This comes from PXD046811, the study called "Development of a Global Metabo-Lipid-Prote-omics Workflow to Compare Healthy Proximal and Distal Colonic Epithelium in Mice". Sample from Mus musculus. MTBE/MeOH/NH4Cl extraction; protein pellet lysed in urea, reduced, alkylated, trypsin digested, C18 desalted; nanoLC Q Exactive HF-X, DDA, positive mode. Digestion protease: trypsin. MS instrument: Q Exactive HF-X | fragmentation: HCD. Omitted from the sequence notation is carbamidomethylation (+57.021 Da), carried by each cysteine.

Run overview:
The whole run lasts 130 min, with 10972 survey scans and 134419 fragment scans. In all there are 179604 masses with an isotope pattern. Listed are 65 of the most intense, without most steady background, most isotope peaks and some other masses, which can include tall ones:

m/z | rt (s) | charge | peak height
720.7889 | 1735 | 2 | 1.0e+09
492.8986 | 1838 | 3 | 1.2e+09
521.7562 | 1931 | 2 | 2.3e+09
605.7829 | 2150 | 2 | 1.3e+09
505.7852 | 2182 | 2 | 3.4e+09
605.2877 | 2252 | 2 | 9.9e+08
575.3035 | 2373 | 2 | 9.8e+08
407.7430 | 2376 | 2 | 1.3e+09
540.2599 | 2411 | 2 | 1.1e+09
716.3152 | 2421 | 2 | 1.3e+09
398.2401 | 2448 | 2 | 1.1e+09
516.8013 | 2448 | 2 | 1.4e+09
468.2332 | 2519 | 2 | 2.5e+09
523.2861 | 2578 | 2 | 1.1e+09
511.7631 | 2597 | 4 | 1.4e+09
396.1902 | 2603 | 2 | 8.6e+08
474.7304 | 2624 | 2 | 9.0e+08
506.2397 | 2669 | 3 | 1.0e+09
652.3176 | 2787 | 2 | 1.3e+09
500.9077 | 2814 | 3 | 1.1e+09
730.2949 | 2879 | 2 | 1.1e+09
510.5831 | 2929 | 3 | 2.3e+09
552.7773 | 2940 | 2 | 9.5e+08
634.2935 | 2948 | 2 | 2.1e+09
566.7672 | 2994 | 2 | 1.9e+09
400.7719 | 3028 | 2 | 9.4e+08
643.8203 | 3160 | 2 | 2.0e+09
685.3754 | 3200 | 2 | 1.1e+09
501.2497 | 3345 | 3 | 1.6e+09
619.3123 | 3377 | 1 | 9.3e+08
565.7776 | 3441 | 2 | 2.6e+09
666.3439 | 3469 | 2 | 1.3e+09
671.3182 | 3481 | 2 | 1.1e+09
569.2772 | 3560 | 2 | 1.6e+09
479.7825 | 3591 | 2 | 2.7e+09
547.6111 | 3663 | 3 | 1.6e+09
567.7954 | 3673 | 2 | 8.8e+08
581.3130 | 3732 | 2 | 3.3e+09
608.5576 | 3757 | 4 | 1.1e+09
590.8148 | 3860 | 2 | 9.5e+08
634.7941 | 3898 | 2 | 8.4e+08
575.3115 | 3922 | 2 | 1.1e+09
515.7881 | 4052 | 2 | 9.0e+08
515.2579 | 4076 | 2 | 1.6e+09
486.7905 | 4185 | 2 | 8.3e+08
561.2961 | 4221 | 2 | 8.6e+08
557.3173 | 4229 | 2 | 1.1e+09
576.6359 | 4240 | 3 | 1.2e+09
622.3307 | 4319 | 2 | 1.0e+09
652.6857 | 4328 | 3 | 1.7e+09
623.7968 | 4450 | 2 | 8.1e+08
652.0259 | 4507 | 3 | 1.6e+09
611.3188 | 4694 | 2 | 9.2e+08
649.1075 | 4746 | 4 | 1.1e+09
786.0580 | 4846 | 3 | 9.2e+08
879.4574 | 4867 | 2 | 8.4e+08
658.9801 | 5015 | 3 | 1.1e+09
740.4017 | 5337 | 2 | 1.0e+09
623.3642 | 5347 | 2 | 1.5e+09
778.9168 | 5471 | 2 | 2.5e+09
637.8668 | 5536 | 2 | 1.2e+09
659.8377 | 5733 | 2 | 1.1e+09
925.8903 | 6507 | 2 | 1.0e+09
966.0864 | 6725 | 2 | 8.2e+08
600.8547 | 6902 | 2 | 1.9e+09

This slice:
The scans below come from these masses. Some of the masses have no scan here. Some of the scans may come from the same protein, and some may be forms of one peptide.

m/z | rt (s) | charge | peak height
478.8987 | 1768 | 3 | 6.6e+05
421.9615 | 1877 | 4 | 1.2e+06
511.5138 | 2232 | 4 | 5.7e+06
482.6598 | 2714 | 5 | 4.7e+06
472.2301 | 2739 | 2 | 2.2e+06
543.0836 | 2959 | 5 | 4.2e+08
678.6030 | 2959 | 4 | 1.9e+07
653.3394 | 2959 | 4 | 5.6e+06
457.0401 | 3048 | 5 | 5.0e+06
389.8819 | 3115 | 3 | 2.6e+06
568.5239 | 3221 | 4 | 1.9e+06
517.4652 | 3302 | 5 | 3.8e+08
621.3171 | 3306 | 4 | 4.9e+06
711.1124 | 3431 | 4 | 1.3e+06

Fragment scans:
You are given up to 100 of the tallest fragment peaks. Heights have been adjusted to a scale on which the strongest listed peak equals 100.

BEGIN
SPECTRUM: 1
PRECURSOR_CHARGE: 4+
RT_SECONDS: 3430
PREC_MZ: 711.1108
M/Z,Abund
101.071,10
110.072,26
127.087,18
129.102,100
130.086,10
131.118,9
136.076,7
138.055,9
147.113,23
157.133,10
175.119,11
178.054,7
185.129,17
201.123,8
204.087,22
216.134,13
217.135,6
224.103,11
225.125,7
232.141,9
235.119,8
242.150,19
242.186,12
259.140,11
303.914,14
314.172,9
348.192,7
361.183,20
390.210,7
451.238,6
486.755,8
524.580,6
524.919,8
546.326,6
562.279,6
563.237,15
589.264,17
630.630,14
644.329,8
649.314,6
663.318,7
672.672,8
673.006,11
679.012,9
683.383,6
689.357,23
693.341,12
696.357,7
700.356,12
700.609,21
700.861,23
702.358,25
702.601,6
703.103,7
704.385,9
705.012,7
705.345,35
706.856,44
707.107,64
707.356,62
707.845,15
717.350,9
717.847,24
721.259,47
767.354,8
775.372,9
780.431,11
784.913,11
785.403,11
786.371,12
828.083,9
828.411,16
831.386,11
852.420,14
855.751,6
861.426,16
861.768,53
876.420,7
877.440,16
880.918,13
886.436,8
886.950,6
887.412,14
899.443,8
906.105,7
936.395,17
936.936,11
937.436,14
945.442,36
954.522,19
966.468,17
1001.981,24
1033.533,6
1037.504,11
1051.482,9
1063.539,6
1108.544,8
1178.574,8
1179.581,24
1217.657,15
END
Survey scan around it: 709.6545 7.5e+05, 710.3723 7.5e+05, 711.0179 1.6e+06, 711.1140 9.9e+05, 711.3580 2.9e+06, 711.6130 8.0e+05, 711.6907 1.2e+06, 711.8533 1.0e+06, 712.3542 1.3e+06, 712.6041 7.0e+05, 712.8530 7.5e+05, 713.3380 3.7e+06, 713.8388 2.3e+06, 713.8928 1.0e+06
ID: SK[Carbamyl]TSNRPLMVIHHLDECPHSQALK (low, 45%) / [Carbamyl]-SKTSNRPLMVIHHLDECPHSQALK (very low, 15%) / none of these (low, 40%)
The doubt is over which residue is modified.
Ion assignments (best match): 147.11: y1, 546.33: y5, 683.38: y6, 780.43: y7, 649.31: y11++, 717.85: y12++, 786.37: y13++, 524.58: y13+++, 562.28: y14+++, 828.08: y21+++, 861.77: y22+++, 689.36: y23++++, 259.14: b2, 717.35: b6, 704.39: b12++, 886.95: b15++, 861.43: b22+++, 129.10: y1-H2O, 130.09: y1-NH3, 242.19: y2-H2O, 1051.48: y9-H2O, 706.86: parent-NH3++++, 101.07: imm(Q), 110.07: imm(H), 707.11: parent-NH3++++ iso1, 707.36: parent-NH3++++ iso2, 828.41: y21+++ iso1

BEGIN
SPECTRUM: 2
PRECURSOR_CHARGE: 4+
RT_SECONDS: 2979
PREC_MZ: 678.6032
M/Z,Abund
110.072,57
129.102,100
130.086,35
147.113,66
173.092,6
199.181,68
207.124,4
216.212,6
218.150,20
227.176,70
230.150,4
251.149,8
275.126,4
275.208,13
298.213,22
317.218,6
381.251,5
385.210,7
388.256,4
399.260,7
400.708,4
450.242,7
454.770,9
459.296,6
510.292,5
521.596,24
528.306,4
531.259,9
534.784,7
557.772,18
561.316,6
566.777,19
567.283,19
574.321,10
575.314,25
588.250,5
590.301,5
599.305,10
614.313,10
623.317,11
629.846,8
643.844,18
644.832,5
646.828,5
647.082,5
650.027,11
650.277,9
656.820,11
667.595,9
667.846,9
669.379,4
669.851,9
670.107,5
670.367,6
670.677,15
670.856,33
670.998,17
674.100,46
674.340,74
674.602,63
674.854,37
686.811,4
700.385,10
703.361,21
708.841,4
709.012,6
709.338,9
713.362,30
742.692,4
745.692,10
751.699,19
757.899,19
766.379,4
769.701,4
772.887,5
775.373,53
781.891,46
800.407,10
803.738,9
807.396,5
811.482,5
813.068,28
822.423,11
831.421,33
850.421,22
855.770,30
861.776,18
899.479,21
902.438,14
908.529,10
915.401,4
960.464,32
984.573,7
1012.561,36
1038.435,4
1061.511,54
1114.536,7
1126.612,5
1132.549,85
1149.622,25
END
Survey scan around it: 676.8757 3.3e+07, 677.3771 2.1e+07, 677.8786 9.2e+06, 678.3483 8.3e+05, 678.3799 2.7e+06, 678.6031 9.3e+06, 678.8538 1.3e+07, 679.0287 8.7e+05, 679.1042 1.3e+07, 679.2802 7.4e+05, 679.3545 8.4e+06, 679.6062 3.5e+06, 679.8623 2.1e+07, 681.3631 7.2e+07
ID: TSNRPLMVIHHLDECPHSQALKK (high, 99%)
Ion assignments: 147.11: y1, 275.21: y2, 811.48: y7, 908.53: y8, 454.77: y8++, 534.78: y9++, 599.31: y10++, 656.82: y11++, 713.36: y12++, 781.89: y13++, 521.60: y13+++, 850.42: y14++, 567.28: y14+++, 800.41: b7, 400.71: b7++, 899.48: b8, 450.24: b8++, 1012.56: b9, 1149.62: b10, 575.31: b10++, 643.84: b11++, 700.39: b12++, 757.90: b13++, 822.42: b14++, 902.44: b15++, 709.01: b18+++, 751.70: b19+++, 775.37: b20+++, 813.07: b21+++, 855.77: b22+++, 129.10: y1-H2O, 130.09: y1-NH3, 590.30: y10-H2O++, 772.89: y13-H2O++, 984.57: a9, 674.10: parent-H2O++++, 674.34: parent-NH3++++, 251.15: internal-IH, 275.13: internal-HH, 110.07: imm(H)

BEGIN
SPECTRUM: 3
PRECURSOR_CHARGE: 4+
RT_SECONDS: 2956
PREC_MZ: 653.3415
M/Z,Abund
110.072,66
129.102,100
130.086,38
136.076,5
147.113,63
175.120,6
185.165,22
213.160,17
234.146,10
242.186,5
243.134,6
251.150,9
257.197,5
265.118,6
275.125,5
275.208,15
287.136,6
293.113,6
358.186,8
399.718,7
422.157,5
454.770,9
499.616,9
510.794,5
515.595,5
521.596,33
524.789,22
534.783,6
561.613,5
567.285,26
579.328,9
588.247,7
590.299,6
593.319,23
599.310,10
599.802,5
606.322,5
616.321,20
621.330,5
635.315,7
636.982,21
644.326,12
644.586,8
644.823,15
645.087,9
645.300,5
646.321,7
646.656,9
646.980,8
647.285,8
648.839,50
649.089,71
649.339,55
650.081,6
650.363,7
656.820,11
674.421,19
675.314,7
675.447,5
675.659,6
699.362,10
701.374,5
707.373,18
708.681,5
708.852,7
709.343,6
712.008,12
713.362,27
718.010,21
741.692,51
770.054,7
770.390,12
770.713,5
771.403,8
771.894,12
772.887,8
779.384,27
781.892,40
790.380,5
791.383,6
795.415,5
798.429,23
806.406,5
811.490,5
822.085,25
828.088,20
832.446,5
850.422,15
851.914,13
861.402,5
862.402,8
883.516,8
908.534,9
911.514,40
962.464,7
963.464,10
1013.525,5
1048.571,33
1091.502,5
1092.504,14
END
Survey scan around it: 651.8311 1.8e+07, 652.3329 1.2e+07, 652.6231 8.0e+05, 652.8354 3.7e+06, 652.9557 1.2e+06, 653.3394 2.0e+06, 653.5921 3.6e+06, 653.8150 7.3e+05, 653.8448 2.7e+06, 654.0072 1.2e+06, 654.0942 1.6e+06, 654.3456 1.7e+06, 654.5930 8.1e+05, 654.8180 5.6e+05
Compared with scan 2, the neutral mass is about 101.05 Da lighter. Recurring here: scan 2's y9++, y10++, y11++, y12++, y13++, y13+++, y14++ and y14+++. Moved by the same mass, divided by the ion's charge: that scan's b7 to 699.36 (b6 here), b8 to 798.43 (b7 here), b8++ to 399.72 (b7++ here), b9 to 911.51 (b8 here), b10 to 1048.57 (b9 here).
ID: SNRPLMVIHHLDECPHSQALKK (high, 99%)
Ion assignments: 147.11: y1, 275.21: y2, 674.42: y6, 811.49: y7, 908.53: y8, 454.77: y8++, 534.78: y9++, 599.31: y10++, 656.82: y11++, 713.36: y12++, 781.89: y13++, 521.60: y13+++, 850.42: y14++, 567.29: y14+++, 358.19: b3, 699.36: b6, 798.43: b7, 399.72: b7++, 911.51: b8, 1048.57: b9, 524.79: b9++, 593.32: b10++, 707.37: b12++, 771.89: b13++, 851.91: b14++, 646.32: b16+++, 718.01: b18+++, 741.69: b19+++, 779.38: b20+++, 822.09: b21+++, 129.10: y1-H2O, 130.09: y1-NH3, 257.20: y2-H2O, 590.30: y10-H2O++, 772.89: y13-H2O++, 883.52: a8, 648.84: parent-H2O++++, 649.09: parent-NH3++++, 185.17: internal-VI-CO, 213.16: internal-VI, 242.19: internal-LK, 251.15: internal-IH, 275.13: internal-HH, 287.14: internal-SQA, 110.07: imm(H), 646.66: b16+++ iso1, 649.34: parent-NH3++++ iso1

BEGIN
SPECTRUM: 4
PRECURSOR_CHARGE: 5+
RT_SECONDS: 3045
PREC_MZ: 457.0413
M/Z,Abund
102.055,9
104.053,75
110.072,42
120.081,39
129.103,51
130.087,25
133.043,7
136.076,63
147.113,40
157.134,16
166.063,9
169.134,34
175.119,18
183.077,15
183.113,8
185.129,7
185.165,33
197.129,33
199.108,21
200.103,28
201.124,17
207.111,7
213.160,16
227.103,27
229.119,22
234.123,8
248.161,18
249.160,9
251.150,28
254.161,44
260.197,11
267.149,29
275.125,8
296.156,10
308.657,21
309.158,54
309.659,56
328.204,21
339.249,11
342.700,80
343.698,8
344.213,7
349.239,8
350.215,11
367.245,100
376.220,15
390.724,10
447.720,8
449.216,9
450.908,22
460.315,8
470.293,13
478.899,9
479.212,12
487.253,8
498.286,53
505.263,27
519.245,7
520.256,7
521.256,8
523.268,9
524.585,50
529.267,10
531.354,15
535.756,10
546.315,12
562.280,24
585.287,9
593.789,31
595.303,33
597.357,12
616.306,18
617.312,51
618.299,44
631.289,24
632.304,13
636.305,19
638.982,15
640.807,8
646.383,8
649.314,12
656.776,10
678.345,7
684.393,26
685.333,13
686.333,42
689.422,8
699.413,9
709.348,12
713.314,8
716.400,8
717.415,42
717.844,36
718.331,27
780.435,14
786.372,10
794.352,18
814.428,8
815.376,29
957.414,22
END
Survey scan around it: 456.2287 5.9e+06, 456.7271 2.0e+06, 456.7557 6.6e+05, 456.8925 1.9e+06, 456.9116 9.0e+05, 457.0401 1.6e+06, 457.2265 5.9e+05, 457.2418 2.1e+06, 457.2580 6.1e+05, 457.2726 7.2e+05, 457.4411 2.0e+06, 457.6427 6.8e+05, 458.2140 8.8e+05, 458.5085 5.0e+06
ID: RPLMVIHHLDECPHSQALK (high, 99%)
Ion assignments: 147.11: y1, 260.20: y2, 780.44: y7, 390.72: y7++, 649.31: y11++, 717.84: y12++, 478.90: y12+++, 786.37: y13++, 524.59: y13+++, 562.28: y14+++, 595.30: y15+++, 638.98: y16+++, 254.16: b2, 367.25: b3, 498.29: b4, 597.36: b5, 129.10: y1-H2O, 130.09: y1-NH3, 640.81: y11-NH3++, 349.24: b3-H2O, 350.22: b3-NH3, 175.12: b3-H2O++, 339.25: a3, 470.29: a4, 102.06: imm(E), 104.05: imm(M), 110.07: imm(H), 133.04: imm(C(cam))

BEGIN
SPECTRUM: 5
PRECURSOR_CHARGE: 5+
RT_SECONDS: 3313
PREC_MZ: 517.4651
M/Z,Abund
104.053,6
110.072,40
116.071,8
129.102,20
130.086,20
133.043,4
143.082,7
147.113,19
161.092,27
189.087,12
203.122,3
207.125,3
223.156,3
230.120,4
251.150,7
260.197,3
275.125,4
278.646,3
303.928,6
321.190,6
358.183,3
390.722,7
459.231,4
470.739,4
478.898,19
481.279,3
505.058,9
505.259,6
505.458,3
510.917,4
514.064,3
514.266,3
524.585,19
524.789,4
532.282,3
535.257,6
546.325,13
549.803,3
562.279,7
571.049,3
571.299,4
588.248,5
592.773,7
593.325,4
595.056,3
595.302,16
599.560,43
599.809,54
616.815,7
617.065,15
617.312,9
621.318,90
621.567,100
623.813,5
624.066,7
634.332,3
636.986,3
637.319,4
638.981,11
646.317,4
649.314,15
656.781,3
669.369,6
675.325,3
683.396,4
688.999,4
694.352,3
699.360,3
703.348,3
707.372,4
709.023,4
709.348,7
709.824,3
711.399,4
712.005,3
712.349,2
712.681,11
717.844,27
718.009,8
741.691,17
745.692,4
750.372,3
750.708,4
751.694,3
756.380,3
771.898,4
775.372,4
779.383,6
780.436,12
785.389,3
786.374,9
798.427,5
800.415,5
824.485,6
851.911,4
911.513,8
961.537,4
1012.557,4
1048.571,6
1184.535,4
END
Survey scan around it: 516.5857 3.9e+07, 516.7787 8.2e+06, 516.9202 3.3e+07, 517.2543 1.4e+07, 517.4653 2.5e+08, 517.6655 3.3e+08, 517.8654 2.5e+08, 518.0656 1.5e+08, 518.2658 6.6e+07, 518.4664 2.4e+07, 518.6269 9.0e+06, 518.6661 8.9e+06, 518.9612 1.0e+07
Compared with scan 2, the neutral mass is about 128.09 Da lighter. The peaks in common include scan 2's b7, b9, b19+++, b20+++ and y1. Shifted by that mass, divided by the ion's charge: scan 2's y8 to 780.44 (y7 here), y8++ to 390.72 (y7++ here), y9++ to 470.74 (y8++ here), y10++ to 535.26 (y9++ here), y11++ to 592.77 (y10++ here).
ID: TSNRPLMVIHHLDECPHSQALK (high, 99%)
Ion assignments: 147.11: y1, 260.20: y2, 546.33: y5, 780.44: y7, 390.72: y7++, 470.74: y8++, 535.26: y9++, 1184.54: y10, 592.77: y10++, 649.31: y11++, 717.84: y12++, 478.90: y12+++, 786.37: y13++, 524.59: y13+++, 562.28: y14+++, 595.30: y15+++, 638.98: y16+++, 709.02: y18+++, 189.09: b2, 459.23: b4, 230.12: b4++, 278.65: b5++, 669.37: b6, 800.42: b7, 1012.56: b9, 751.69: b19+++, 775.37: b20+++, 129.10: y1-H2O, 130.09: y1-NH3, 161.09: a2, 514.06: parent-NH3^5, 358.18: internal-SNR, 634.33: internal-PHSQAL, 104.05: imm(M), 110.07: imm(H), 133.04: imm(C(cam)), 514.27: parent-NH3^5 iso1

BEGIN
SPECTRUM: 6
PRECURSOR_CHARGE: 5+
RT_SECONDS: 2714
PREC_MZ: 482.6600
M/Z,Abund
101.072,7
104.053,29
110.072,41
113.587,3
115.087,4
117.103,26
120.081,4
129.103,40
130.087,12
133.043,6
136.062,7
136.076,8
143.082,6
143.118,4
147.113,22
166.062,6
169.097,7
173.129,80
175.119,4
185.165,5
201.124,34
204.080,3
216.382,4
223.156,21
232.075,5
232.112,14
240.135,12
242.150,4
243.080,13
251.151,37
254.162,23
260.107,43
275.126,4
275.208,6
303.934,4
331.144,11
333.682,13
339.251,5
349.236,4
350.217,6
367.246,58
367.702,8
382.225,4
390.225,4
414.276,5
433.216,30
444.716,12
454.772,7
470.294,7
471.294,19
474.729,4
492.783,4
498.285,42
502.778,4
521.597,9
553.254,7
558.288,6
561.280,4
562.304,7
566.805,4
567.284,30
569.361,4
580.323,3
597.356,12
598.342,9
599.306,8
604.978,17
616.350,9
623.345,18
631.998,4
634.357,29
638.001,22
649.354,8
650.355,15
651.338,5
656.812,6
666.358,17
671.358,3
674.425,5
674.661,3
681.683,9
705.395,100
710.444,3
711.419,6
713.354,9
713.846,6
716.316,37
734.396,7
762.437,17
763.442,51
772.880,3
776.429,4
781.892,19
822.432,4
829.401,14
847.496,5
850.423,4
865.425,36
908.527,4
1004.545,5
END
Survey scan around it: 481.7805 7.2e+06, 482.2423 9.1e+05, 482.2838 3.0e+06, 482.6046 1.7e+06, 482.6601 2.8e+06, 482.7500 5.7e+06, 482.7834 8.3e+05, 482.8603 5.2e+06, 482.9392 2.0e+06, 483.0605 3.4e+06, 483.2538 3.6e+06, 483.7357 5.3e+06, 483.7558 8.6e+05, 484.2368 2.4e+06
Relative to scan 4, this peptide measures about 128.09 Da heavier. Shared peaks include scan 4's b2, b3, b4, b5 and y1. Moved by the same mass, divided by the ion's charge: scan 4's y7 to 908.53 (y8 here), y7++ to 454.77 (y8++ here), y12++ to 781.89 (y13++ here), y12+++ to 521.60 (y13+++ here), y13++ to 850.42 (y14++ here).
ID: RPLMVIHHLDECPHSQALKK (high, 99%)
Ion assignments: 147.11: y1, 275.21: y2, 674.43: y6, 908.53: y8, 454.77: y8++, 599.31: y10++, 781.89: y13++, 521.60: y13+++, 850.42: y14++, 567.28: y14+++, 604.98: y15+++, 638.00: y16+++, 681.68: y17+++, 254.16: b2, 367.25: b3, 498.29: b4, 597.36: b5, 710.44: b6, 847.50: b7, 492.78: b8++, 671.36: b11++, 674.66: b17+++, 129.10: y1-H2O, 130.09: y1-NH3, 772.88: y13-H2O++, 349.24: b3-H2O, 350.22: b3-NH3, 175.12: b3-H2O++, 580.32: b5-NH3, 339.25: a3, 470.29: a4, 569.36: a5, 101.07: imm(Q), 104.05: imm(M), 110.07: imm(H), 133.04: imm(C(cam))

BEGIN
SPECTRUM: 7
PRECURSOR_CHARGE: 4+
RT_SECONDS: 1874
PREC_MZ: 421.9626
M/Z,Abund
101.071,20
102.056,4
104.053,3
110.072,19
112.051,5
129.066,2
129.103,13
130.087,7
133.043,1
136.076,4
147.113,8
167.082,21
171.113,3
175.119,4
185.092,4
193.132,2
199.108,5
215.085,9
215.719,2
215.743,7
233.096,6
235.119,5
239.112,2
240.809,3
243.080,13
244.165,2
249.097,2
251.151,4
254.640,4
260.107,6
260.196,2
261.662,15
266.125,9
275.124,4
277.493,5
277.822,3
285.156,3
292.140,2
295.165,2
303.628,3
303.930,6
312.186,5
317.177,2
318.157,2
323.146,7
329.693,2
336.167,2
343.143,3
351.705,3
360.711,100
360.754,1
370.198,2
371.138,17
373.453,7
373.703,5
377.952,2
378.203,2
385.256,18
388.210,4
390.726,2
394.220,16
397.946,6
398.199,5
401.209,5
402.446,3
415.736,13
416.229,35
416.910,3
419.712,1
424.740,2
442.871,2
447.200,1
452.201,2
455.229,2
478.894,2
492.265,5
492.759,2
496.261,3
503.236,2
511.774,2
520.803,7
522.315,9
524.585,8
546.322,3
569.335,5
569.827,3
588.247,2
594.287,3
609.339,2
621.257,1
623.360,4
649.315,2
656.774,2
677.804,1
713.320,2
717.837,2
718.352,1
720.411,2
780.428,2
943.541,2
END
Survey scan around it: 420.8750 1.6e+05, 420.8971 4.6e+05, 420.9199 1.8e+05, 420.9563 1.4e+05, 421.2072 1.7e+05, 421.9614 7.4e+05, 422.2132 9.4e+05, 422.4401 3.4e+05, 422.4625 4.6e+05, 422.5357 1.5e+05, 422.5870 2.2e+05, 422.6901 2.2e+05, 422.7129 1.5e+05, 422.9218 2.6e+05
Against scan 4, the neutral mass is about 596.35 Da lighter. The peaks in common include that scan's y1, y2, y7, y7++, y11++, y12++, y12+++ and y13+++.
ID: IHHLDECPHSQALK (medium, 80%) / none of these (very low, 20%)
Ion assignments: 147.11: y1, 260.20: y2, 546.32: y5, 780.43: y7, 390.73: y7++, 649.32: y11++, 717.84: y12++, 478.89: y12+++, 524.59: y13+++, 251.15: b2, 388.21: b3, 677.80: b11++, 452.20: b11+++, 713.32: b12++, 129.10: y1-H2O, 130.09: y1-NH3, 370.20: b3-H2O, 101.07: imm(Q), 102.06: imm(E), 110.07: imm(H), 133.04: imm(C(cam))

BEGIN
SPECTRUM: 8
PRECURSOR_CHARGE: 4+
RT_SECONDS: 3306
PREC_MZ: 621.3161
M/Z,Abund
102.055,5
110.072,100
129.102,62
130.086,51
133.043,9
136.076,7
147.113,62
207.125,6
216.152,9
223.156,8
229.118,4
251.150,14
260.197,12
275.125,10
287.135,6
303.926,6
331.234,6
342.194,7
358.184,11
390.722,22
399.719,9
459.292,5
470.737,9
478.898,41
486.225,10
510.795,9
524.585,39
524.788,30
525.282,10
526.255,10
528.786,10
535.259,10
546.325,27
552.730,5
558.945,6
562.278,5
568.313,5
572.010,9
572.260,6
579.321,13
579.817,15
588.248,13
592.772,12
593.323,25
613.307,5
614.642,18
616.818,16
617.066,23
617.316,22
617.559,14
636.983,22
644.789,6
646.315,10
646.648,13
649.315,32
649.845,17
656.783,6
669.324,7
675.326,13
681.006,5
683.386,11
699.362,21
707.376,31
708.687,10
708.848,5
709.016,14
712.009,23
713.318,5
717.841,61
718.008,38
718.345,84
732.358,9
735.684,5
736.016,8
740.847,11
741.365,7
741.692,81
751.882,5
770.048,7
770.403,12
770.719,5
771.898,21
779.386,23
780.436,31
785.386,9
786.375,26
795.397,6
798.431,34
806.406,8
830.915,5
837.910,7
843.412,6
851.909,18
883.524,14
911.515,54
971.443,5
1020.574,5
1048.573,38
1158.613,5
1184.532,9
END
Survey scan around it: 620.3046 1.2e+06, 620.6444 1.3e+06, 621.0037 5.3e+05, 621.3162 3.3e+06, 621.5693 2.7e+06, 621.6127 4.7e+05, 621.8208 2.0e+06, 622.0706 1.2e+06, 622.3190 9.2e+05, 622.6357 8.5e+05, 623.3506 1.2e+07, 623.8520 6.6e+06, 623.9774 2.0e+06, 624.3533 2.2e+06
Relative to scan 5, the neutral mass is about 101.05 Da lighter. Shared peaks include scan 5's y10, y10++, y11++, y12++, y12+++, y13++, y13+++ and y14+++. Shifted by that mass, divided by the ion's charge: scan 5's b4 to 358.18 (b3 here), b7 to 699.36 (b6 here), b9 to 911.52 (b8 here), b19+++ to 718.01 (b18+++ here), b20+++ to 741.69 (b19+++ here).
ID: SNRPLMVIHHLDECPHSQALK (high, 99%)
Ion assignments: 147.11: y1, 260.20: y2, 331.23: y3, 459.29: y4, 546.33: y5, 683.39: y6, 342.19: y6++, 780.44: y7, 390.72: y7++, 470.74: y8++, 535.26: y9++, 1184.53: y10, 592.77: y10++, 649.32: y11++, 717.84: y12++, 478.90: y12+++, 786.38: y13++, 524.59: y13+++, 562.28: y14+++, 358.18: b3, 699.36: b6, 798.43: b7, 399.72: b7++, 911.52: b8, 1048.57: b9, 524.79: b9++, 593.32: b10++, 707.38: b12++, 771.90: b13++, 851.91: b14++, 646.32: b16+++, 675.33: b17+++, 718.01: b18+++, 741.69: b19+++, 779.39: b20+++, 129.10: y1-H2O, 130.09: y1-NH3, 526.26: y9-H2O++, 883.52: a8, 1020.57: a9, 616.82: parent-H2O++++, 617.07: parent-NH3++++, 223.16: internal-IH-CO, 229.12: internal-LD, 251.15: internal-IH, 275.13: internal-HH, 287.14: internal-SQA, 102.06: imm(E), 110.07: imm(H), 133.04: imm(C(cam)), 617.32: parent-NH3++++ iso1, 646.65: b16+++ iso1, 718.35: b18+++ iso1

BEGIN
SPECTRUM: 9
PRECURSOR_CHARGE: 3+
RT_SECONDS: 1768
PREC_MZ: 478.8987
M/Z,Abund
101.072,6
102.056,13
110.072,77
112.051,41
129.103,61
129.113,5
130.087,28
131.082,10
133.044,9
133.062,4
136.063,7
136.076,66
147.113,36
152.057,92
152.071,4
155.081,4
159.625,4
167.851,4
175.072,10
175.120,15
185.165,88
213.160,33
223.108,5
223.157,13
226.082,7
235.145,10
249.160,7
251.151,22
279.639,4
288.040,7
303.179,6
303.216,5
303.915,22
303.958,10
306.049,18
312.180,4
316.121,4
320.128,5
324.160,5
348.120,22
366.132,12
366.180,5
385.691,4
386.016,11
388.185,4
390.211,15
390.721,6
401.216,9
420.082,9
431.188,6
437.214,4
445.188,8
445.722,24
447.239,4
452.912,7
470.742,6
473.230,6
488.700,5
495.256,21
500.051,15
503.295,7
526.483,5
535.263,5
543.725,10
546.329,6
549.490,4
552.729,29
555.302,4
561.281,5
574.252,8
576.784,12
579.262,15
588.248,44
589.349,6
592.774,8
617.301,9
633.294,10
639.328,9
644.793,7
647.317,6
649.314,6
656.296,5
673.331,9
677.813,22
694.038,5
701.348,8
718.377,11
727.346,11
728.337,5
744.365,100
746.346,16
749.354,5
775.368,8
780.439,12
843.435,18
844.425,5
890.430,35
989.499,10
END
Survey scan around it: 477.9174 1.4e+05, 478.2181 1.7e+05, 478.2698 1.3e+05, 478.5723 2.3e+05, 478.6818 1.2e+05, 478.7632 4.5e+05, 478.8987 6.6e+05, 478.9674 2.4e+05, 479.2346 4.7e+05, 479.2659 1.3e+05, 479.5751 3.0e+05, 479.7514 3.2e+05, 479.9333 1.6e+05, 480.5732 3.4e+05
Relative to scan 4, this peptide measures about 846.50 Da lighter. The peaks in common include scan 4's y1, y7, y7++ and y11++.
ID: HLDECPHSQALK (high, 99%)
Ion assignments: 147.11: y1, 546.33: y5, 780.44: y7, 390.72: y7++, 470.74: y8++, 535.26: y9++, 592.77: y10++, 649.31: y11++, 251.15: b2, 366.18: b3, 445.19: b7++, 488.70: b8++, 552.73: b9++, 588.25: b10++, 644.79: b11++, 129.10: y1-H2O, 130.09: y1-NH3, 543.73: b9-H2O++, 223.16: a2, 473.23: parent-NH3+++, 101.07: imm(Q), 102.06: imm(E), 110.07: imm(H), 133.04: imm(C(cam))

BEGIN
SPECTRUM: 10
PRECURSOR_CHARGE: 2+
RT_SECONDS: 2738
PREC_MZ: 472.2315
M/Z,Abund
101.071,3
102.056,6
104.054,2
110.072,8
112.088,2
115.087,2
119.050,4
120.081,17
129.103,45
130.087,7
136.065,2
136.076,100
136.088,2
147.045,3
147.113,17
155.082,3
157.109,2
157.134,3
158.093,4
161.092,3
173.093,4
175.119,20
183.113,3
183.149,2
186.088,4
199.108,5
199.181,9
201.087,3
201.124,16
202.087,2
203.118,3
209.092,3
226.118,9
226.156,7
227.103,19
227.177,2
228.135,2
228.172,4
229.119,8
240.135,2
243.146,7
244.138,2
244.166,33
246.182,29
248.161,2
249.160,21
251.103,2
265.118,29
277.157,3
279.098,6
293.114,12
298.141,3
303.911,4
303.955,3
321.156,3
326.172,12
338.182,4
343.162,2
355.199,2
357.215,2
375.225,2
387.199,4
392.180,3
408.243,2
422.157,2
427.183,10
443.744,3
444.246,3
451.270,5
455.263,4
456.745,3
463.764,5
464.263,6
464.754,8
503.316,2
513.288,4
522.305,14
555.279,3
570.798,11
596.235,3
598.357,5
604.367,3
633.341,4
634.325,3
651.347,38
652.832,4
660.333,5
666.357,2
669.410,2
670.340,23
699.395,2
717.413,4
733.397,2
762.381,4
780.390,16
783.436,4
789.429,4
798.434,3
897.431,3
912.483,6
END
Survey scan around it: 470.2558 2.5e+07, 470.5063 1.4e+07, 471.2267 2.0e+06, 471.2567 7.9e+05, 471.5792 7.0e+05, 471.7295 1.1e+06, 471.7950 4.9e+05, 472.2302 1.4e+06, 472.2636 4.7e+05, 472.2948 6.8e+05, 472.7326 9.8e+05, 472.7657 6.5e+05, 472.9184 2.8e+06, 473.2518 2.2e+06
ID: YEEALYR (high, 99%)
Ion assignments: 175.12: y1, 338.18: y2, 451.27: y3, 522.31: y4, 651.35: y5, 780.39: y6, 293.11: b2, 422.16: b3, 157.11: y1-H2O, 158.09: y1-NH3, 321.16: y2-NH3, 633.34: y5-H2O, 634.33: y5-NH3, 762.38: y6-H2O, 265.12: a2, 102.06: imm(E), 112.09: imm(R-NH3), 136.08: imm(Y)

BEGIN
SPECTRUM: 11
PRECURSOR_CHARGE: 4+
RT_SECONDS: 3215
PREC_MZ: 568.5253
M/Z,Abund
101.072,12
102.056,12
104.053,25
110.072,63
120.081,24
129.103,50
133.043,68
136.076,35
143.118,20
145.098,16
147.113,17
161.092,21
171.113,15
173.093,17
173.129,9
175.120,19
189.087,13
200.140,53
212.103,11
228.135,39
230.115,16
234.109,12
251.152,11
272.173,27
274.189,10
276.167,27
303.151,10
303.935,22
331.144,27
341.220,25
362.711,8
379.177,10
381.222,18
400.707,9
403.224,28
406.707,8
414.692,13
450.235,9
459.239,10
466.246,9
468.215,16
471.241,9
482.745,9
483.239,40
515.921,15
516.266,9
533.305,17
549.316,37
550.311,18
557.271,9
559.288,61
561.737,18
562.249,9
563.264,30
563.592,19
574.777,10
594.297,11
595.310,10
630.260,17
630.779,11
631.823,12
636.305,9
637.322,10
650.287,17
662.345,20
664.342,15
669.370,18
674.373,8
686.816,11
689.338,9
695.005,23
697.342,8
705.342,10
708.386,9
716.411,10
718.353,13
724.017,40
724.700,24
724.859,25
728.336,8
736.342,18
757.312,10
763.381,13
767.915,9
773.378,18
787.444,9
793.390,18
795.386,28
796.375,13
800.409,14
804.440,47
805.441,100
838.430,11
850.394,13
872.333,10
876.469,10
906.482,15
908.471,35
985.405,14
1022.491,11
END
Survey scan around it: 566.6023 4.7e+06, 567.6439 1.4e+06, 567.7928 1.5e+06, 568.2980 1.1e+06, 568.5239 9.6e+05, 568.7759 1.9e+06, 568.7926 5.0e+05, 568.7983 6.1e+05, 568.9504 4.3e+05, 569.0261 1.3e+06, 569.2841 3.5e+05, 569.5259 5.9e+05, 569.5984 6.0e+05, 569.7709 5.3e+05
Relative to scan 5, this peptide measures about 312.22 Da lighter. The peaks in common include that scan's b2, b4++, b6 and b7. Moved by the same mass, divided by the ion's charge: that scan's y5 to 234.11 (y2 here), y7 to 468.22 (y4 here), y10 to 872.33 (y7 here), y12++ to 561.74 (y9++ here), y13++ to 630.26 (y10++ here).
ID: TSNRPLMVIHHLDECPHSQ (high, 99%)
Ion assignments: 234.11: y2, 468.22: y4, 872.33: y7, 985.41: y8, 561.74: y9++, 630.26: y10++, 686.82: y11++, 736.34: y12++, 695.01: y17+++, 724.02: y18+++, 189.09: b2, 230.12: b4++, 669.37: b6, 800.41: b7, 400.71: b7++, 161.09: a2, 101.07: imm(Q), 102.06: imm(E), 104.05: imm(M), 110.07: imm(H), 133.04: imm(C(cam))

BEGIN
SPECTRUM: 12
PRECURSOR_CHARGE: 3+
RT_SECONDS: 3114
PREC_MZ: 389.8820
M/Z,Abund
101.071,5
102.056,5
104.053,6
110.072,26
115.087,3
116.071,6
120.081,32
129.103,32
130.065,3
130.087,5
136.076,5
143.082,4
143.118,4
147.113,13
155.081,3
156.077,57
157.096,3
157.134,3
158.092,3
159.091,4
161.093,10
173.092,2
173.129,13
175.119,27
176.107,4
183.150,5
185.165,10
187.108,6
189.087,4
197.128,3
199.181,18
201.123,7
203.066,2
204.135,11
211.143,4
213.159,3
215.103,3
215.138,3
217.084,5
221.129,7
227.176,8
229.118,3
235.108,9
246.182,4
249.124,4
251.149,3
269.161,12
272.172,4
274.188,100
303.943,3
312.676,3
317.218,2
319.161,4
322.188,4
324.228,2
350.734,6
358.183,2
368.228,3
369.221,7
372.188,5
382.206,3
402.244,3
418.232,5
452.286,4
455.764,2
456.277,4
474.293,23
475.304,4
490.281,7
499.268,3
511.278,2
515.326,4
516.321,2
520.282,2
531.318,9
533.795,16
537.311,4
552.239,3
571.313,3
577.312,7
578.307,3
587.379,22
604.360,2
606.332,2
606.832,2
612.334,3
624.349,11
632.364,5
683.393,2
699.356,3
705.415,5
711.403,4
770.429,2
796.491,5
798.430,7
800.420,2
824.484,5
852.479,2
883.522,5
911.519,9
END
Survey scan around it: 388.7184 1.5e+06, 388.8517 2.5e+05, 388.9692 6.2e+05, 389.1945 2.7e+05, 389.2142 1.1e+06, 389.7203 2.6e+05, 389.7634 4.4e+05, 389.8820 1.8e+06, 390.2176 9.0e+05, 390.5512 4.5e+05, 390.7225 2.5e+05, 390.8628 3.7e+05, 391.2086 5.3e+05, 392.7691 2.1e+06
ID: TSNRPLMVIH (high, 99%)
Ion assignments: 156.08: y1, 269.16: y2, 368.23: y3, 499.27: y4, 490.28: y8++, 533.80: y9++, 189.09: b2, 800.42: b7, 251.15: y2-H2O, 161.09: a2, 104.05: imm(M), 110.07: imm(H)

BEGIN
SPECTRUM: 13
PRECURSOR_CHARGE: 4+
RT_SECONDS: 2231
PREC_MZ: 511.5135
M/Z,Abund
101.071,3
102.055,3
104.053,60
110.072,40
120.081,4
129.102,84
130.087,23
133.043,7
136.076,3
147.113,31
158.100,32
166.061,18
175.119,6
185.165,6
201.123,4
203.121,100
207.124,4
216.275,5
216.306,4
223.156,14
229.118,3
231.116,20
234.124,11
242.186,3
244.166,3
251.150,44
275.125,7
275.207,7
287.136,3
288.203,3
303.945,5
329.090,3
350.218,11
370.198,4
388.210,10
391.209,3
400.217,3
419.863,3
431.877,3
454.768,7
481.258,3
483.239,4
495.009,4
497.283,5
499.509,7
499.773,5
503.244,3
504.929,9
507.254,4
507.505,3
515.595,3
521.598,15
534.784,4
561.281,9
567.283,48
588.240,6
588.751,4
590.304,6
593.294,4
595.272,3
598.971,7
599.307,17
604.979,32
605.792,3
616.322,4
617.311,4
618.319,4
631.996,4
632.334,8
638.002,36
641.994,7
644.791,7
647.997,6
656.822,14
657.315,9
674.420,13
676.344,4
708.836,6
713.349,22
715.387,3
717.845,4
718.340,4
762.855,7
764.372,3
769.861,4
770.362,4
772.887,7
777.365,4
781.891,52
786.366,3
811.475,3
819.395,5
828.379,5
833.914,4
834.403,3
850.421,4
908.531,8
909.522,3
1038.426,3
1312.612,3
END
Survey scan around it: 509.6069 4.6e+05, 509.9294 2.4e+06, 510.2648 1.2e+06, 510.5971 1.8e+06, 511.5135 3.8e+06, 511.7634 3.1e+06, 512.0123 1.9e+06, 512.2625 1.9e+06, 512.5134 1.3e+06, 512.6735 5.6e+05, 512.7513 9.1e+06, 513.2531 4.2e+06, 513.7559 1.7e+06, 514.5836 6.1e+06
Relative to scan 6, this peptide measures about 366.24 Da lighter. Recurring here: scan 6's y8++, y10++, y13++, y13+++, y14++, y14+++, y15+++ and y16+++. Moved by the same mass: scan 6's b5 to 231.12 (b2 here), b7 to 481.26 (b4 here).
ID: MVIHHLDECPHSQALKK (high, 99%)
Ion assignments: 147.11: y1, 275.21: y2, 674.42: y6, 811.48: y7, 908.53: y8, 454.77: y8++, 534.78: y9++, 599.31: y10++, 656.82: y11++, 781.89: y13++, 521.60: y13+++, 850.42: y14++, 567.28: y14+++, 604.98: y15+++, 638.00: y16+++, 231.12: b2, 481.26: b4, 618.32: b5, 828.38: b14++, 129.10: y1-H2O, 130.09: y1-NH3, 590.30: y10-H2O++, 772.89: y13-H2O++, 203.12: a2, 507.25: parent-NH3++++, 201.12: internal-LD-CO, 223.16: internal-IH-CO, 229.12: internal-LD, 242.19: internal-LK, 251.15: internal-IH, 275.13: internal-HH, 287.14: internal-SQA, 350.22: internal-VIH, 388.21: internal-IHH, 400.22: internal-SQAL, 101.07: imm(Q), 102.06: imm(E), 104.05: imm(M), 110.07: imm(H), 133.04: imm(C(cam)), 507.51: parent-NH3++++ iso1

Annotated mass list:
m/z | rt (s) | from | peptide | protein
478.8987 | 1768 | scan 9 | HLDECPHSQALK | Agr2
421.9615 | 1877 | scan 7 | IHHLDECPHSQALK (uncertain) | Agr2, if the peptide is right
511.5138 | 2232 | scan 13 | MVIHHLDECPHSQALKK | Agr2
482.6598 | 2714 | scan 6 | RPLMVIHHLDECPHSQALKK | Agr2
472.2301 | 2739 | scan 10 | YEEALYR | Agr2
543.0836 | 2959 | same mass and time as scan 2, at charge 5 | TSNRPLMVIHHLDECPHSQALKK | Agr2
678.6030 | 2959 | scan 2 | TSNRPLMVIHHLDECPHSQALKK | Agr2
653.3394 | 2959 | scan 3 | SNRPLMVIHHLDECPHSQALKK | Agr2
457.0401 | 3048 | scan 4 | RPLMVIHHLDECPHSQALK | Agr2
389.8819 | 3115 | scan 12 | TSNRPLMVIH | Agr2
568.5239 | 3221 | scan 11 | TSNRPLMVIHHLDECPHSQ | Agr2
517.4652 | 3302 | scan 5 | TSNRPLMVIHHLDECPHSQALK | Agr2
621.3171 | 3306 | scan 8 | SNRPLMVIHHLDECPHSQALK | Agr2
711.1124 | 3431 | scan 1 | SK[Carbamyl]TSNRPLMVIHHLDECPHSQALK (only a guess) | Agr2, if the peptide is right

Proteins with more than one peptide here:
- Scans 2, 3, 4, 5, 6, 8, 9, 10, 11, 12 and 13: 11 peptides of Anterior gradient protein 2 homolog (Agr2, O88312). These scans cover residues 58-64 and 67-89 of its 175 residues. Scans 1 and 7 may belong here too.